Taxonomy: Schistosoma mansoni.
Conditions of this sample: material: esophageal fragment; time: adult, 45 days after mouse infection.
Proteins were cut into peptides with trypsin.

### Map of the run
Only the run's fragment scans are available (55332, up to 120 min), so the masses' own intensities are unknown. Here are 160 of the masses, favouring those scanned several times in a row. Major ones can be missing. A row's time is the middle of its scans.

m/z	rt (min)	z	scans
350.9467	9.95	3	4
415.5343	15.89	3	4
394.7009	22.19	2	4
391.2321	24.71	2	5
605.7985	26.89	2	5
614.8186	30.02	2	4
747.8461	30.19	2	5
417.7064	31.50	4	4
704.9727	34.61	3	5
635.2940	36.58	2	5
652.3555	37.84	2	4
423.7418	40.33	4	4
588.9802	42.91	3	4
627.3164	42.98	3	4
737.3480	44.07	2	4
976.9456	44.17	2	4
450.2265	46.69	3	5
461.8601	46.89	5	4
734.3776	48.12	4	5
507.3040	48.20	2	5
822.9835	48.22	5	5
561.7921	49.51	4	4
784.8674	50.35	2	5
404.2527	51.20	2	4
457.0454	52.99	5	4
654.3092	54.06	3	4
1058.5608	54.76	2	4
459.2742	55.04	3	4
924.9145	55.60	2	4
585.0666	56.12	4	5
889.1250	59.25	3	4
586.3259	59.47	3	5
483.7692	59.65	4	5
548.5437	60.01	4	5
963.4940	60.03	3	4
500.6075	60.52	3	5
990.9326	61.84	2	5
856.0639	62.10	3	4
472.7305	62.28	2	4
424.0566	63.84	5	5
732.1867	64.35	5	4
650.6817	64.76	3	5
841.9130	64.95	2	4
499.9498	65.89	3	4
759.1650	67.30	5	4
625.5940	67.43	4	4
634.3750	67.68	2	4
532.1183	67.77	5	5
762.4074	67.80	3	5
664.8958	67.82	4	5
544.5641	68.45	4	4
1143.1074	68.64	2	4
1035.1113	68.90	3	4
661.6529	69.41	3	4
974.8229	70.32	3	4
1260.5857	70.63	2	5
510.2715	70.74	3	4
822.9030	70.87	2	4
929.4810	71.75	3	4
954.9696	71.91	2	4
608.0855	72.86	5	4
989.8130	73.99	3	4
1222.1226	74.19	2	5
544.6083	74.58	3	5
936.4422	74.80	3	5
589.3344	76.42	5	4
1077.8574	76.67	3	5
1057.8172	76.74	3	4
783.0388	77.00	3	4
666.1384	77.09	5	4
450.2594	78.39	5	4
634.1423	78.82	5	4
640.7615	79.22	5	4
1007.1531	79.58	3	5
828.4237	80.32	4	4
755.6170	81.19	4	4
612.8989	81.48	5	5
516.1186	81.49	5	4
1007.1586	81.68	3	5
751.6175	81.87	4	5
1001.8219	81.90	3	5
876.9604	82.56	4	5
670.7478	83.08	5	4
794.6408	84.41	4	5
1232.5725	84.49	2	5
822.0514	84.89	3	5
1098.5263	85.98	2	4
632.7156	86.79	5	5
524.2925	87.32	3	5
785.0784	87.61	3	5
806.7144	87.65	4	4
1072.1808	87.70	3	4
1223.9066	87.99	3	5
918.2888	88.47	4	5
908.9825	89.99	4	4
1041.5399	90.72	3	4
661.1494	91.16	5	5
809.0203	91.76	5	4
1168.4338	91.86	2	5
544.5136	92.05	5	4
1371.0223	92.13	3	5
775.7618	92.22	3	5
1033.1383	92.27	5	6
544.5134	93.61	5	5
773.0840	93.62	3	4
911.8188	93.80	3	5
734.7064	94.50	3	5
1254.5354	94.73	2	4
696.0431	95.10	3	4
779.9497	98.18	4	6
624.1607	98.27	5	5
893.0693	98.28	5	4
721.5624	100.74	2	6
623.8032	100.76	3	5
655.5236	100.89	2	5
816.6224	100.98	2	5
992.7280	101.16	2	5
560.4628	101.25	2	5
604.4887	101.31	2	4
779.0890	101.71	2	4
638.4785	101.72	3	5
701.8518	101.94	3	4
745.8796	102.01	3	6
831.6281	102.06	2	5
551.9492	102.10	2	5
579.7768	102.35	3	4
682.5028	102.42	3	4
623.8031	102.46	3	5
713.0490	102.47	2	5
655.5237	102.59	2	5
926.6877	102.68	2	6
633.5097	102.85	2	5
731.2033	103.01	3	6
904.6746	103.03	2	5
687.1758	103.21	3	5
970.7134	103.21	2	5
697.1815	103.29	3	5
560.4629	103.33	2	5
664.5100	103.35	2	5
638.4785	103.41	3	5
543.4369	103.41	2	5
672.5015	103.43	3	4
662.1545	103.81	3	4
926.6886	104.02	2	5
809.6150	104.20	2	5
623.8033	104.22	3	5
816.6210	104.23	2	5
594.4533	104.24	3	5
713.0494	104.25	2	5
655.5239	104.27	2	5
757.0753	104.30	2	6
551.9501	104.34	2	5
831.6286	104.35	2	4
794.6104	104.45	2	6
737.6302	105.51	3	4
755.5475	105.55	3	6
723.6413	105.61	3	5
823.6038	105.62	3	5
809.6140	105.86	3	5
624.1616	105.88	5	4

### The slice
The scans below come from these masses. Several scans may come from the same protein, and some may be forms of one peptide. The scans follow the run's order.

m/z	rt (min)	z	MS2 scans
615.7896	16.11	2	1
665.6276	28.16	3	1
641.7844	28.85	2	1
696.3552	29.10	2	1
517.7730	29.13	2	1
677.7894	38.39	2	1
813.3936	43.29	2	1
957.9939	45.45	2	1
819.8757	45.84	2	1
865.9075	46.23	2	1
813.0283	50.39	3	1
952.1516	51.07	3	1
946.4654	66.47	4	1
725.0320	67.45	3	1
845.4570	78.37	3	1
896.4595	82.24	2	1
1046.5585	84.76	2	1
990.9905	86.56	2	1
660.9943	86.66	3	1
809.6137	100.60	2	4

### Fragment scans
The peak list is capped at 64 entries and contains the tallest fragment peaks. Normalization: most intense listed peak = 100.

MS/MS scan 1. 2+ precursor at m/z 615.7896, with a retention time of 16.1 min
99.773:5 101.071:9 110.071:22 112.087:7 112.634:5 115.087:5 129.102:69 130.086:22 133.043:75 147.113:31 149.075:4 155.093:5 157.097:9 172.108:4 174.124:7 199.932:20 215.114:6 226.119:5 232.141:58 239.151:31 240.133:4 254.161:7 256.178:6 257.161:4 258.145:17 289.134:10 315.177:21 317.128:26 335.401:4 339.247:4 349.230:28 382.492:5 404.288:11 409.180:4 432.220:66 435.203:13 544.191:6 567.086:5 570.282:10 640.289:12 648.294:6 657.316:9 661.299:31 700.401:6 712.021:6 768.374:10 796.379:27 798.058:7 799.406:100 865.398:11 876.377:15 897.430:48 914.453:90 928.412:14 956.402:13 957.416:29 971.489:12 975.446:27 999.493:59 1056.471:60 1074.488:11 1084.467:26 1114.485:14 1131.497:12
Annotation: y7 at 914.453, C(cam) immonium at 133.043, a2 at 129.102, y8-H2O at 1056.471, y7-NH3 at 897.430, y1 at 147.113, y5 at 661.299, b7 at 796.379, b9 at 1084.467, b3 at 317.128, y1-NH3 at 130.086, y2-NH3 at 258.145, a8 at 928.412, y9-NH3 at 1114.485, y3 at 435.203, b8 at 956.402, internal PRPEC[Carbamidomethyl] at 640.289, y9 at 1131.497, y8 at 1074.488, a3 at 289.134, b5 at 570.282, b2 at 157.097, Q immonium at 101.071, internal PR at 254.161, R-NH3 immonium at 112.087, y2-H2O at 257.161
Peptide call: VGC[Carbamidomethyl]PRPEC[Carbamidomethyl]QK
Conf.: very strong, 99%
From: Phosphatidylinositol-4,5-bisphosphate 4-phosphatase (A0A3Q0KD87)

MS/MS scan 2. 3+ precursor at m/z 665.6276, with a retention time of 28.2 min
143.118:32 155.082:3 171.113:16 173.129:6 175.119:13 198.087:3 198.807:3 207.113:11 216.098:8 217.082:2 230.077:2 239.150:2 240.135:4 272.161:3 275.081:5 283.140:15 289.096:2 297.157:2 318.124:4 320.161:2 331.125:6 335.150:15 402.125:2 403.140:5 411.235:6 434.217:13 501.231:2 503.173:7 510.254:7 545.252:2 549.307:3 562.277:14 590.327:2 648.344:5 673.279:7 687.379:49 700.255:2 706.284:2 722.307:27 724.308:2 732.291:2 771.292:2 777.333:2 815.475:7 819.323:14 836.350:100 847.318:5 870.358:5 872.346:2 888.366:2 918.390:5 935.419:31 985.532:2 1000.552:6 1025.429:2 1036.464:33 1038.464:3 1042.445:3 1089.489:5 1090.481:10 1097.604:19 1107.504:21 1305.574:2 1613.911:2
Annotation: y6 at 836.350, y8 at 1036.464, a2 at 143.118, y7 at 935.419, y5 at 722.307, y9 at 1107.504, b2 at 171.113, y2 at 335.150, y6-NH3 at 819.323, y4 at 562.277, y1 at 175.119, y3 at 434.217, y9-NH3 at 1090.481, internal TN at 216.098, b7 at 673.279, internal TND at 331.125, y7-NH3 at 918.390, y9-H2O at 1089.489, b9-H2O at 870.358, internal NC[Carbamidomethyl]Q at 403.140, internal NC[Carbamidomethyl] at 275.081, y2-NH3 at 318.124, b11-H2O at 1042.445, b3 at 272.161, internal TN-H2O at 198.087, b9 at 888.366, internal C[Carbamidomethyl]Q at 289.096, y4-NH3 at 545.252, b5 at 501.231, internal ND at 230.077, internal NDGD at 402.125, y11-NH3 at 1305.574
Peptide call: AVTNDGDSQATVNC[Carbamidomethyl]QVC[Carbamidomethyl]R
Conf.: very strong, 99%
From: Phosphatidylinositol-4,5-bisphosphate 4-phosphatase (A0A3Q0KD87)

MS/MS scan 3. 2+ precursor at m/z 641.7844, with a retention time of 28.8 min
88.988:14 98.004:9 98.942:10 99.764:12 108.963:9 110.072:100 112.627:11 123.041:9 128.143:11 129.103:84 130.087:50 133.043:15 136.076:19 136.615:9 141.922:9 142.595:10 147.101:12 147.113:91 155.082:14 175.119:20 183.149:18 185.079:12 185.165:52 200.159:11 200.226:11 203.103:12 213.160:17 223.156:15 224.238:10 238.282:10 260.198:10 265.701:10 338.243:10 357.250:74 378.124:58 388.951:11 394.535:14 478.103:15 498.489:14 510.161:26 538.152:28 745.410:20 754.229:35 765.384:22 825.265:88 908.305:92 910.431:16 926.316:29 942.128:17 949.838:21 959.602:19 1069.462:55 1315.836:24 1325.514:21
Annotation: H immonium at 110.072, b8-H2O at 908.305, y1 at 147.113, b7 at 825.265, y1-H2O at 129.103, y3 at 357.250, b3 at 378.124, y1-NH3 at 130.087, b6 at 754.229, b8 at 926.316, b4 at 538.152, a4 at 510.161, y7 at 745.410, C(cam) immonium at 133.043, y2 at 260.198
Peptide call: C[Pyro-carbamidomethyl]PHC[Carbamidomethyl]SEATPIK
Conf.: moderate, 70%
From: Phosphatidylinositol-4,5-bisphosphate 4-phosphatase (A0A3Q0KD87), if the peptide is right

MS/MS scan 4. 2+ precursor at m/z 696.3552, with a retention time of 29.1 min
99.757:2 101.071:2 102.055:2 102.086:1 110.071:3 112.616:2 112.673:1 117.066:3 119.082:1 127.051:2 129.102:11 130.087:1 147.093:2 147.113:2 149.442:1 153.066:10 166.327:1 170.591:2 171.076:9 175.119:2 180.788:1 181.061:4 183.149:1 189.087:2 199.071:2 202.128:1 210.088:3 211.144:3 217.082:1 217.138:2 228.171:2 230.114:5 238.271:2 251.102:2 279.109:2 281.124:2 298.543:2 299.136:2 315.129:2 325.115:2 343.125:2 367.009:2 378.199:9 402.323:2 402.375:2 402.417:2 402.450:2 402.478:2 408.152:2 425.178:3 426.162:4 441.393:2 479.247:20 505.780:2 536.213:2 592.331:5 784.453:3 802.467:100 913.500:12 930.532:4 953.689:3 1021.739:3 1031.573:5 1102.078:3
Annotation: y8 at 802.467, y5 at 479.247, y9-NH3 at 913.500, y1-H2O at 129.102, y4 at 378.199, internal TQ at 230.114, y10 at 1031.573, y6 at 592.331, y9 at 930.532, internal PL at 211.144, y8-H2O at 784.453, a2 at 189.087, b2-H2O at 199.071, y1 at 147.113, b4-H2O at 343.125, Q immonium at 101.071, a1 at 102.055, b2 at 217.082, y1-NH3 at 130.087, internal PL-CO at 183.149
Peptide call: ESGSTQPLLTSGSK
Conf.: very strong, 99%
From: KH domain-containing protein (A0A3Q0KL47)

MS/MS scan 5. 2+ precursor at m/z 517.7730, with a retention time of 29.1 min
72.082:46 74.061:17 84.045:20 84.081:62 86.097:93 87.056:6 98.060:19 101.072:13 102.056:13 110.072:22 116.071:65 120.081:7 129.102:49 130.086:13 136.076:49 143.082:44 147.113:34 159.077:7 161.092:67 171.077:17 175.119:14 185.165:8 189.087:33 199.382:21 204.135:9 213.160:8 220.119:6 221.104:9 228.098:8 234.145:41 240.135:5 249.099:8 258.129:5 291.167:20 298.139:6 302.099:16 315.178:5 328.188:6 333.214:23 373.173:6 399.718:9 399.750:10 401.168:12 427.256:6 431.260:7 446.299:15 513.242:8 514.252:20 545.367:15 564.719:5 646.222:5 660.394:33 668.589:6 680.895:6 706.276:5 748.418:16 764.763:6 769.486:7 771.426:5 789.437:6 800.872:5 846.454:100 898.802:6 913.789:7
Annotation: y8 at 846.454, L/I immonium at 86.097, a2 at 161.092, K-NH3 immonium at 84.081, y1-H2O at 129.102, V immonium at 72.082, y2 at 234.145, y1 at 147.113, y6 at 660.394, b2 at 189.087, y3 at 333.214, E-H2O immonium at 84.045, T immonium at 74.061, b2-H2O at 171.077, internal GED at 302.099, y5 at 545.367, y4 at 446.299, E immonium at 102.056, y1-NH3 at 130.086, internal GEDV at 401.168, internal VL-CO at 185.165, internal VL at 213.160, b3-H2O at 228.098, internal TG at 159.077, y7 at 789.437, internal DVL at 328.188, internal DVLV at 427.256, y7-H2O at 771.426
Peptide call: STGEDVLVSK
Conf.: very strong, 99%
From: Phosphodiesterase (PDE11, A0A6B7JGH6)

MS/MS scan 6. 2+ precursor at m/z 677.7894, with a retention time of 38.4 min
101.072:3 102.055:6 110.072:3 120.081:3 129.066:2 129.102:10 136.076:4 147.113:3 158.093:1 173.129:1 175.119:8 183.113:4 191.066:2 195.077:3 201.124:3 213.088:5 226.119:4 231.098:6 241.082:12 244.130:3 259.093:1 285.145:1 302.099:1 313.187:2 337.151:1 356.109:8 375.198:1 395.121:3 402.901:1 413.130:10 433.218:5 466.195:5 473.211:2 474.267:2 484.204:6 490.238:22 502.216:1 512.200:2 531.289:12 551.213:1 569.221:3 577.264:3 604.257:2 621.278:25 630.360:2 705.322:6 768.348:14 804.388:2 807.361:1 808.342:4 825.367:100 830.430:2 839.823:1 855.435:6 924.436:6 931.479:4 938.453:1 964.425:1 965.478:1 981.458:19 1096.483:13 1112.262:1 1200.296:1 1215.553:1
Annotation: y8 at 825.367, y6 at 621.278, y5 at 490.238, y10 at 981.458, y7 at 768.348, y11 at 1096.483, b2-H2O at 241.082, b4-H2O at 413.130, y1 at 175.119, b3-H2O at 356.109, y9 at 924.436, a2 at 231.098, a1 at 102.055, y4 at 433.218, y8-NH3 at 808.342, F immonium at 120.081, b6-H2O at 569.221, b5-H2O at 512.200, y6-NH3 at 604.257, y5-NH3 at 473.211, b2 at 259.093, y8-H2O at 807.361, internal EDG at 302.099, y10-NH3 at 964.425, y1-NH3 at 158.093
Peptide call: EEDGVGFMGGSNR
Conf.: very strong, 99%
From: Phosphatidylinositol-4,5-bisphosphate 4-phosphatase (A0A3Q0KD87)

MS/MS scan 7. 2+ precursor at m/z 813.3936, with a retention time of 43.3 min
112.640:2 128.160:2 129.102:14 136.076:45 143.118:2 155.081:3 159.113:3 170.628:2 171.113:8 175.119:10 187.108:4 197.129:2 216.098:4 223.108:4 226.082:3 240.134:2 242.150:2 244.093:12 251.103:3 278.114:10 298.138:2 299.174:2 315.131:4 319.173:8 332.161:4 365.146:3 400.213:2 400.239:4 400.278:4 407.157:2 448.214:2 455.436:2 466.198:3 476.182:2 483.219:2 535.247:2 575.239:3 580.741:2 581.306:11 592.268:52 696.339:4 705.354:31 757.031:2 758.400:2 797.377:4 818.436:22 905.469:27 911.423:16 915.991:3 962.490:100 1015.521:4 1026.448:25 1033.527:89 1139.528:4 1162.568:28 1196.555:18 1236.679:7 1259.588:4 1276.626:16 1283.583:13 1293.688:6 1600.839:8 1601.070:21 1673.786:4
Annotation: y10 at 962.490, y11 at 1033.527, y6 at 592.268, Y immonium at 136.076, y7 at 705.354, y12 at 1162.568, y9 at 905.469, y8 at 818.436, internal NE at 244.093, internal YN at 278.114, y1 at 175.119, internal IG at 171.113, y3 at 319.173, b2 at 187.108, y13-NH3 at 1259.588, internal NEA at 315.131, internal AGS at 216.098, y11-H2O at 1015.521, b3-H2O at 332.161, internal SY-CO at 223.108, internal SY at 251.103, internal SYN at 365.146, a2 at 159.113, internal NE-H2O at 226.082, y4 at 448.214, internal YNE at 407.157, internal IG-CO at 143.118, y5 at 535.247
Peptide call: VSYNEAGSLIGSEGSR
Conf.: very strong, 99%
From: KH domain-containing protein (A0A3Q0KL47)

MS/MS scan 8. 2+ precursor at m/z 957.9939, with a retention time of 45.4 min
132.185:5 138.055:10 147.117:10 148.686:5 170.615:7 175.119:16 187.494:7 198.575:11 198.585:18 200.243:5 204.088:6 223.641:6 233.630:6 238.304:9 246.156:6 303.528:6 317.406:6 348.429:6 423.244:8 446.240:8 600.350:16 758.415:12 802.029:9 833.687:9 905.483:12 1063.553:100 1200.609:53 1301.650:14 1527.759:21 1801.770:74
Annotation: y10 at 1063.553, y11 at 1200.609, y1 at 175.119, y5 at 600.350, y12 at 1301.650, y7 at 758.415, y8 at 905.483, b4 at 446.240
Peptide call: FLQGPATHGTFGTPQSLR
Conf.: strong, 90%
From: Phosphatidylinositol-4,5-bisphosphate 4-phosphatase (A0A3Q0KD87)

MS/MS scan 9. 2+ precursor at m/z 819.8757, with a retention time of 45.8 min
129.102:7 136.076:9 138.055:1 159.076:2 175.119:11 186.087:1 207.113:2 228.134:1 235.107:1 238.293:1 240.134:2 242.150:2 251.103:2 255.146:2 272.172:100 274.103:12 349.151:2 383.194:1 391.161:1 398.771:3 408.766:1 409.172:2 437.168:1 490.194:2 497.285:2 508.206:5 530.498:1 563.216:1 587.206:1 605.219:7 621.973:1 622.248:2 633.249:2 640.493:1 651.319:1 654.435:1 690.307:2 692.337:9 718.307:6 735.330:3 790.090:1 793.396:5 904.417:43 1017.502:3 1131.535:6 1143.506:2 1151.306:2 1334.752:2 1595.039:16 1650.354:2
Annotation: y2 at 272.172, y8 at 904.417, b3 at 274.103, y1 at 175.119, Y immonium at 136.076, y6 at 692.337, b6-NH3 at 605.219, y10 at 1131.535, b7-NH3 at 718.307, b5 at 508.206, y9 at 1017.502, b7 at 735.330, b6 at 622.248, b5-H2O at 490.194, internal YAN at 349.151, internal PDAYAD at 633.249, y2-NH3 at 255.146, b2 at 159.076, internal YA-CO at 207.113, a4 at 409.172, internal AN at 186.087, internal YA at 235.107, b4 at 437.168, internal NI at 228.134
Peptide call: TGDYANIPDAYADPR
Conf.: very strong, 99%
From: Phosphodiesterase (PDE11, A0A6B7JGH6)

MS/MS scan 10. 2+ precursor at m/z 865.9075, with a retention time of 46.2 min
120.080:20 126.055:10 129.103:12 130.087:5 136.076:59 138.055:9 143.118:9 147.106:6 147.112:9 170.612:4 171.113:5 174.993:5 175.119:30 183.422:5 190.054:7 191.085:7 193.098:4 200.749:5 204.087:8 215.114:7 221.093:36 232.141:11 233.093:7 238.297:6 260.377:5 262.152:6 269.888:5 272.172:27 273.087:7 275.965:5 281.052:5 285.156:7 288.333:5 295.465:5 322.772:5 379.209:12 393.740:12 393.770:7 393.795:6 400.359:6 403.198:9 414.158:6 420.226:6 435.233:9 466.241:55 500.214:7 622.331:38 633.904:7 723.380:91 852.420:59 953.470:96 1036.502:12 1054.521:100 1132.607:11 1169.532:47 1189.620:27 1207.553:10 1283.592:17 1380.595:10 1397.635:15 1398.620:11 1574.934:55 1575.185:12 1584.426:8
Annotation: y10 at 1054.521, y9 at 953.470, y7 at 723.380, Y immonium at 136.076, y8 at 852.420, y4 at 466.241, y6 at 622.331, b2 at 221.093, y1 at 175.119, F immonium at 120.080, y12 at 1283.592, y13 at 1397.635, y10-H2O at 1036.502, y3 at 379.209, y2 at 232.141, y13-NH3 at 1380.595, internal GL-CO at 143.118, internal GLN at 285.156, y2-NH3 at 215.114, internal GL at 171.113, a2 at 193.098
Peptide call: YGLNNDTTETGVSFGR
Conf.: very strong, 99%
From: Ig-like domain-containing protein (A0A3Q0KPF1)

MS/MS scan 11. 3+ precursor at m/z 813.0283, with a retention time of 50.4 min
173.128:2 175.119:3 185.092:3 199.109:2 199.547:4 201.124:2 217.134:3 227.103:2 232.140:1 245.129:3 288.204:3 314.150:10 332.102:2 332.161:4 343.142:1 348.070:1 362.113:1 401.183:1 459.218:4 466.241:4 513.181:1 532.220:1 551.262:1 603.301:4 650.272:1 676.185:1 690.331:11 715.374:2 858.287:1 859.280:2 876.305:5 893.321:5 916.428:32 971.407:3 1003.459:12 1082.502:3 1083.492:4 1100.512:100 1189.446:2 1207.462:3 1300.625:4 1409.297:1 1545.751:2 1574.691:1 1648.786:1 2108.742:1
Annotation: y10 at 1100.512, y8 at 916.428, y9 at 1003.459, y6 at 690.331, internal SPF-H2O at 314.150, b8 at 893.321, b8-NH3 at 876.305, y10-NH3 at 1083.492, internal SPF at 332.161, y12 at 1300.625, y4 at 466.241, y5 at 603.301, y10-H2O at 1082.502, y1 at 175.119, internal SP at 185.092, b11-NH3 at 1207.462, internal PF-CO at 217.134, internal PF at 245.129, a2 at 173.128, internal PE at 227.103, internal C[Carbamidomethyl]GN at 332.102, b2 at 201.124, internal PE-CO at 199.109, b3-H2O at 343.142, y7-H2O++ at 401.183, y2 at 232.140, internal C[Carbamidomethyl]NS at 362.113, b5 at 532.220
Peptide call: LSC[Carbamidomethyl]GNC[Carbamidomethyl]NSPFSIPSPESHSFGR
Conf.: very strong, 99%
From: Phosphatidylinositol-4,5-bisphosphate 4-phosphatase (A0A3Q0KD87)

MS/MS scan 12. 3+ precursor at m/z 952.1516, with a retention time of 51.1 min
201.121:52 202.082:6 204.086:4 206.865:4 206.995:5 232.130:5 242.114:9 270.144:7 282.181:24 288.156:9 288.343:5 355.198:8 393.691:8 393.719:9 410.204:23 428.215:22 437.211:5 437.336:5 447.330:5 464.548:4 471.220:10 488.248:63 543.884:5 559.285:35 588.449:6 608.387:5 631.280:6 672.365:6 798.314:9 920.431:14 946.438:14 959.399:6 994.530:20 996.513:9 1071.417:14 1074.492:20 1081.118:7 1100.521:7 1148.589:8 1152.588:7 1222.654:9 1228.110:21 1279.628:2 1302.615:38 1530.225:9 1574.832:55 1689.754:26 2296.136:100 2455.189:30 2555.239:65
Annotation: b21 at 2296.136, y23 at 2555.239, y4 at 488.248, b2 at 201.121, y11 at 1302.615, y5 at 559.285, b3-H2O at 282.181, y9 at 1074.492, y8 at 946.438, y4-NH3 at 471.220, internal SVT at 288.156, b21++ at 1148.589, internal APT at 270.144, y6 at 672.365, internal PLQIR at 608.387
Peptide call: ISVTGTPLQIRPSSDVEQC[Carbamidomethyl]NLAPTDR
Conf.: strong, 90%
From: KH domain-containing protein (A0A3Q0KL47)

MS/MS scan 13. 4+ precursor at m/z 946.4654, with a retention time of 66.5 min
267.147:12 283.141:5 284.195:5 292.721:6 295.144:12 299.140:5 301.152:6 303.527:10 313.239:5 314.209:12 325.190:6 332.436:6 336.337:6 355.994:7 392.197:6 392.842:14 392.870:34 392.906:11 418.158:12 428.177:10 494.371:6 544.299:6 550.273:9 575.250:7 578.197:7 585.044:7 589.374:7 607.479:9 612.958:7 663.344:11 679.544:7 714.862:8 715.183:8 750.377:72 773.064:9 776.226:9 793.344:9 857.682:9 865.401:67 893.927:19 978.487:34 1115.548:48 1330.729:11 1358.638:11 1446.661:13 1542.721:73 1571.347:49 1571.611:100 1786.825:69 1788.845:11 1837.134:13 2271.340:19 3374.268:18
Annotation: y14 at 1542.721, y7 at 750.377, y16 at 1786.825, y8 at 865.401, y10 at 1115.548, y9 at 978.487, y16++ at 893.927, internal FF at 295.144, b3 at 314.209, internal SSNE at 418.158, y6 at 663.344, y12 at 1358.638, internal PSNE at 428.177, internal FFP at 392.197, internal DGK at 301.152
Peptide call: ILSSNEDGKPTFINSVFFPFPSNEHIDSNTSSVR
Conf.: strong, 90%
From: Phosphodiesterase (PDE11, A0A6B7JGH6)

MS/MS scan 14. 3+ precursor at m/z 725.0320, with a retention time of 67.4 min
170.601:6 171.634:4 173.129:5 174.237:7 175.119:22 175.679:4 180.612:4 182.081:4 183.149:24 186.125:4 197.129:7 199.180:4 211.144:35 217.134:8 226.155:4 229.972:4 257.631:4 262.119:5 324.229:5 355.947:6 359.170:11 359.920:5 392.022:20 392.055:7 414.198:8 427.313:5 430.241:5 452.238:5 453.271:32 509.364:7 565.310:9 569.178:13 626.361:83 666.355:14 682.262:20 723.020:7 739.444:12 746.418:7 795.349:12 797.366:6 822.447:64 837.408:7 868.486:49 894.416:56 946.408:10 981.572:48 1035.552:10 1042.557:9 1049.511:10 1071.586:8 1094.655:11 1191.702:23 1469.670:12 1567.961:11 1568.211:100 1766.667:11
Annotation: y8 at 822.447, b8 at 894.416, y1 at 175.119, b6 at 682.262, y6 at 666.355, b5 at 569.178, b7 at 795.349, internal PFN at 359.170, y10 at 1035.552, y5 at 565.310, y14++ at 746.418
Peptide call: C[Carbamidomethyl]SSN[Ammonia-loss]HIIVPFNVGVTGYVAR
Conf.: very weak, 35%
From: Phosphodiesterase (PDE11, A0A6B7JGH6), if the peptide is right

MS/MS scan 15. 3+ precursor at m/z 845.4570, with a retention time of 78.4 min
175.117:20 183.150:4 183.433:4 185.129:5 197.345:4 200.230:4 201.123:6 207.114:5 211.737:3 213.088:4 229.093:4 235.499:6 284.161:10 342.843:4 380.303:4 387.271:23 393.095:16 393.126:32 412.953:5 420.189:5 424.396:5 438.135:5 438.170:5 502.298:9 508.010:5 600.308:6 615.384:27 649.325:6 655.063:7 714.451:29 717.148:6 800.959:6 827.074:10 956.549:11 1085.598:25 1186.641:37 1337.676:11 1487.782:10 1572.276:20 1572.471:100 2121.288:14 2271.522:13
Annotation: y10 at 1186.641, y6 at 714.451, y5 at 615.384, y9 at 1085.598, y3 at 387.271, y1 at 175.117, y8 at 956.549, y13 at 1487.782, y4 at 502.298, b2 at 185.129
Peptide call: IASFSTLNNVTSLTENQVLDIVR
Conf.: strong, 90%
From: DUF1741 domain-containing protein (A0A5K4FAC4)

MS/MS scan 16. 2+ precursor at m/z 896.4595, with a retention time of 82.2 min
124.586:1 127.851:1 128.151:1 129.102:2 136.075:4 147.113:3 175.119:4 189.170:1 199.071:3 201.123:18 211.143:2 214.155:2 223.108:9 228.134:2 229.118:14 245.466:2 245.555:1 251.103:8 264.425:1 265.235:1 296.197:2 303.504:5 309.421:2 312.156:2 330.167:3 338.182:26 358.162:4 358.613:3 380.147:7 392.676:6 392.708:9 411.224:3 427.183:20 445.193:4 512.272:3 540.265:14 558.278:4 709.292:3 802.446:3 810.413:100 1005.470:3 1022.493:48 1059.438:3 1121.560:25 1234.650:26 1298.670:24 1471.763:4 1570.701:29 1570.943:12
Annotation: y6 at 810.413, y8 at 1022.493, y2 at 338.182, y10 at 1234.650, y9 at 1121.560, b4-H2O at 427.183, a2 at 201.123, b5-H2O at 540.265, b2 at 229.118, y1 at 175.119, Y immonium at 136.075, b4 at 445.193, b5 at 558.278, b3 at 358.162, y8-NH3 at 1005.470, a3 at 330.167, internal PI at 211.143, internal VPD at 312.156
Peptide call: DLESIIVPDPIFDYR
Conf.: very strong, 99%
From: DUF1741 domain-containing protein (A0A5K4FAC4)

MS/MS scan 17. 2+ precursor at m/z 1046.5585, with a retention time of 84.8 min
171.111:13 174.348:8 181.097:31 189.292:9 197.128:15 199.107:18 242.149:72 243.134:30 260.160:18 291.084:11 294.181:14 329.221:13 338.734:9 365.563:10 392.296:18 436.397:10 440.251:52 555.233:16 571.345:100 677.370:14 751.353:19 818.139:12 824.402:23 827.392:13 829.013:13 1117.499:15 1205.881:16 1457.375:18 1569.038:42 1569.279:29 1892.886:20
Annotation: y5 at 571.345, y2-H2O at 242.149, internal PTLQ at 440.251, y2-NH3 at 243.134, b7 at 824.402, y2 at 260.160, internal FM[Oxidation]IM[Oxidation] at 555.233, b6 at 677.370, b2 at 171.111
Peptide call: AVVFM[Oxidation]IM[Oxidation]PVSSVEVPTLQI
Conf.: strong, 90%
From: Phosphatidylinositol-4,5-bisphosphate 4-phosphatase (A0A3Q0KD87)

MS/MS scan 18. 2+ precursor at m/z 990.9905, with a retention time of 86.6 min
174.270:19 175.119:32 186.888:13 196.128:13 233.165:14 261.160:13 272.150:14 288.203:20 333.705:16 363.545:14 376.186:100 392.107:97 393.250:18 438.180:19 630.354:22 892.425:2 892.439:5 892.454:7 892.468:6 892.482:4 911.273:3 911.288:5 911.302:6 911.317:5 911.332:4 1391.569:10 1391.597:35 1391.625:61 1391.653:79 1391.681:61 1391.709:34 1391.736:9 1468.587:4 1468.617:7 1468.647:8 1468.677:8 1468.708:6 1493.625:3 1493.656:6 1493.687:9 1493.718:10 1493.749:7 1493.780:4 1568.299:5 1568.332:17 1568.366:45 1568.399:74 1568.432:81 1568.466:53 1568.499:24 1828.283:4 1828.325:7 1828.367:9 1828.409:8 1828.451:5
Annotation: b3 at 376.186, y11 at 1391.653, y1 at 175.119, y5 at 630.354, a2 at 233.165, b2 at 261.160, y7 at 892.454
Peptide call: LFDITPEC[Carbamidomethyl]IFDDVLQR
Conf.: strong, 90%
From: Phosphodiesterase (PDE11, A0A6B7JGH6)

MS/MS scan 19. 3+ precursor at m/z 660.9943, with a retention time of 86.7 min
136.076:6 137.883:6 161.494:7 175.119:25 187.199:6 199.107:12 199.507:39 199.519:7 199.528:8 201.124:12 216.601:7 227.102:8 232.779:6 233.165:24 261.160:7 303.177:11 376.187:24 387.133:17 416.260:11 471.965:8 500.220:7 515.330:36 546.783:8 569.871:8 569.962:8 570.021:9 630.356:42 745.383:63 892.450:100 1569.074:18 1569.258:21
Same neutral mass as scan 18, at another charge and at about the same time. Recurring here: scan 18's b2, b3, y1, y5 and y7.
Annotation: y7 at 892.450, y6 at 745.383, y5 at 630.356, y4 at 515.330, y1 at 175.119, a2 at 233.165, b3 at 376.187, internal PEC[Carbamidomethyl] at 387.133, internal TP at 199.107, y2 at 303.177, y3 at 416.260, internal PE at 227.102, internal PEC[Carbamidomethyl]I at 500.220, b2 at 261.160
Peptide call: LFDITPEC[Carbamidomethyl]IFDDVLQR
Conf.: very strong, 99%
From: Phosphodiesterase (PDE11, A0A6B7JGH6)

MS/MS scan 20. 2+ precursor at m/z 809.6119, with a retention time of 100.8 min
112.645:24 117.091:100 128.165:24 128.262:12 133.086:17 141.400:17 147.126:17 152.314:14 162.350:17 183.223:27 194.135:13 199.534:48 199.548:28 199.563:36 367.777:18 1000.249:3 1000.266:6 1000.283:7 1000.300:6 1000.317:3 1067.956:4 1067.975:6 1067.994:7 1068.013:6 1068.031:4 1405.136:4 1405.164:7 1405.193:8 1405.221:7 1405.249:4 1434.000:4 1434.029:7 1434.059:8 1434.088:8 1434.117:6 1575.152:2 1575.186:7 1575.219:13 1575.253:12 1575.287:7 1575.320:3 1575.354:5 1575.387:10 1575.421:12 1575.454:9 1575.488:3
Annotation: nothing assigned
Peptide call: unassigned

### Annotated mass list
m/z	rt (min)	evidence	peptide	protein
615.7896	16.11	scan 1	VGC[Carbamidomethyl]PRPEC[Carbamidomethyl]QK	Phosphatidylinositol-4,5-bisphosphate 4-phosphatase (A0A3Q0KD87)
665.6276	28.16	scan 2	AVTNDGDSQATVNC[Carbamidomethyl]QVC[Carbamidomethyl]R	Phosphatidylinositol-4,5-bisphosphate 4-phosphatase (A0A3Q0KD87)
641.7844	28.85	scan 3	C[Pyro-carbamidomethyl]PHC[Carbamidomethyl]SEATPIK (uncertain)	Phosphatidylinositol-4,5-bisphosphate 4-phosphatase (A0A3Q0KD87), if the peptide is right
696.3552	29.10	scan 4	ESGSTQPLLTSGSK	KH domain-containing protein (A0A3Q0KL47)
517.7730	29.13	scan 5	STGEDVLVSK	PDE11
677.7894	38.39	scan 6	EEDGVGFMGGSNR	Phosphatidylinositol-4,5-bisphosphate 4-phosphatase (A0A3Q0KD87)
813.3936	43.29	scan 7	VSYNEAGSLIGSEGSR	KH domain-containing protein (A0A3Q0KL47)
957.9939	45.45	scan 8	FLQGPATHGTFGTPQSLR	Phosphatidylinositol-4,5-bisphosphate 4-phosphatase (A0A3Q0KD87)
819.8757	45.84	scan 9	TGDYANIPDAYADPR	PDE11
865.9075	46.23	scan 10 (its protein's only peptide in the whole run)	YGLNNDTTETGVSFGR	Ig-like domain-containing protein (A0A3Q0KPF1) (rests on one peptide)
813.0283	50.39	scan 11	LSC[Carbamidomethyl]GNC[Carbamidomethyl]NSPFSIPSPESHSFGR	Phosphatidylinositol-4,5-bisphosphate 4-phosphatase (A0A3Q0KD87)
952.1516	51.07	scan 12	ISVTGTPLQIRPSSDVEQC[Carbamidomethyl]NLAPTDR	KH domain-containing protein (A0A3Q0KL47)
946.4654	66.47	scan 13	ILSSNEDGKPTFINSVFFPFPSNEHIDSNTSSVR	PDE11
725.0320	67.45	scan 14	C[Carbamidomethyl]SSN[Ammonia-loss]HIIVPFNVGVTGYVAR (only a guess)	PDE11, if the peptide is right
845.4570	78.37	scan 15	IASFSTLNNVTSLTENQVLDIVR	DUF1741 domain-containing protein (A0A5K4FAC4)
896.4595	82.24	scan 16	DLESIIVPDPIFDYR	DUF1741 domain-containing protein (A0A5K4FAC4)
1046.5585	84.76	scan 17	AVVFM[Oxidation]IM[Oxidation]PVSSVEVPTLQI	Phosphatidylinositol-4,5-bisphosphate 4-phosphatase (A0A3Q0KD87)
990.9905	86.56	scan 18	LFDITPEC[Carbamidomethyl]IFDDVLQR	PDE11
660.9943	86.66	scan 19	LFDITPEC[Carbamidomethyl]IFDDVLQR	PDE11
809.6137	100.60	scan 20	unknown	-

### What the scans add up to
- Scans 1, 2, 6, 8, 11 and 17: 6 peptides of Phosphatidylinositol-4,5-bisphosphate 4-phosphatase (A0A3Q0KD87). These scans cover residues 26-43, 95-104, 110-162 and 253-271 of its 271 residues. Scan 3 may belong here too.
- Scans 4, 7 and 12: 3 peptides of KH domain-containing protein (A0A3Q0KL47). These scans cover residues 215-228, 922-947 and 1267-1282 of its 2081 residues.
- Scans 5, 9, 13, 18 and 19: 4 peptides of Phosphodiesterase (PDE11, A0A6B7JGH6). These scans cover residues 111-144, 205-230 and 251-265 of its 1081 residues. Scan 14 may belong here too.
- Scans 15 and 16: 2 peptides of DUF1741 domain-containing protein (A0A5K4FAC4). These scans cover residues 328-342 and 684-706 of its 769 residues.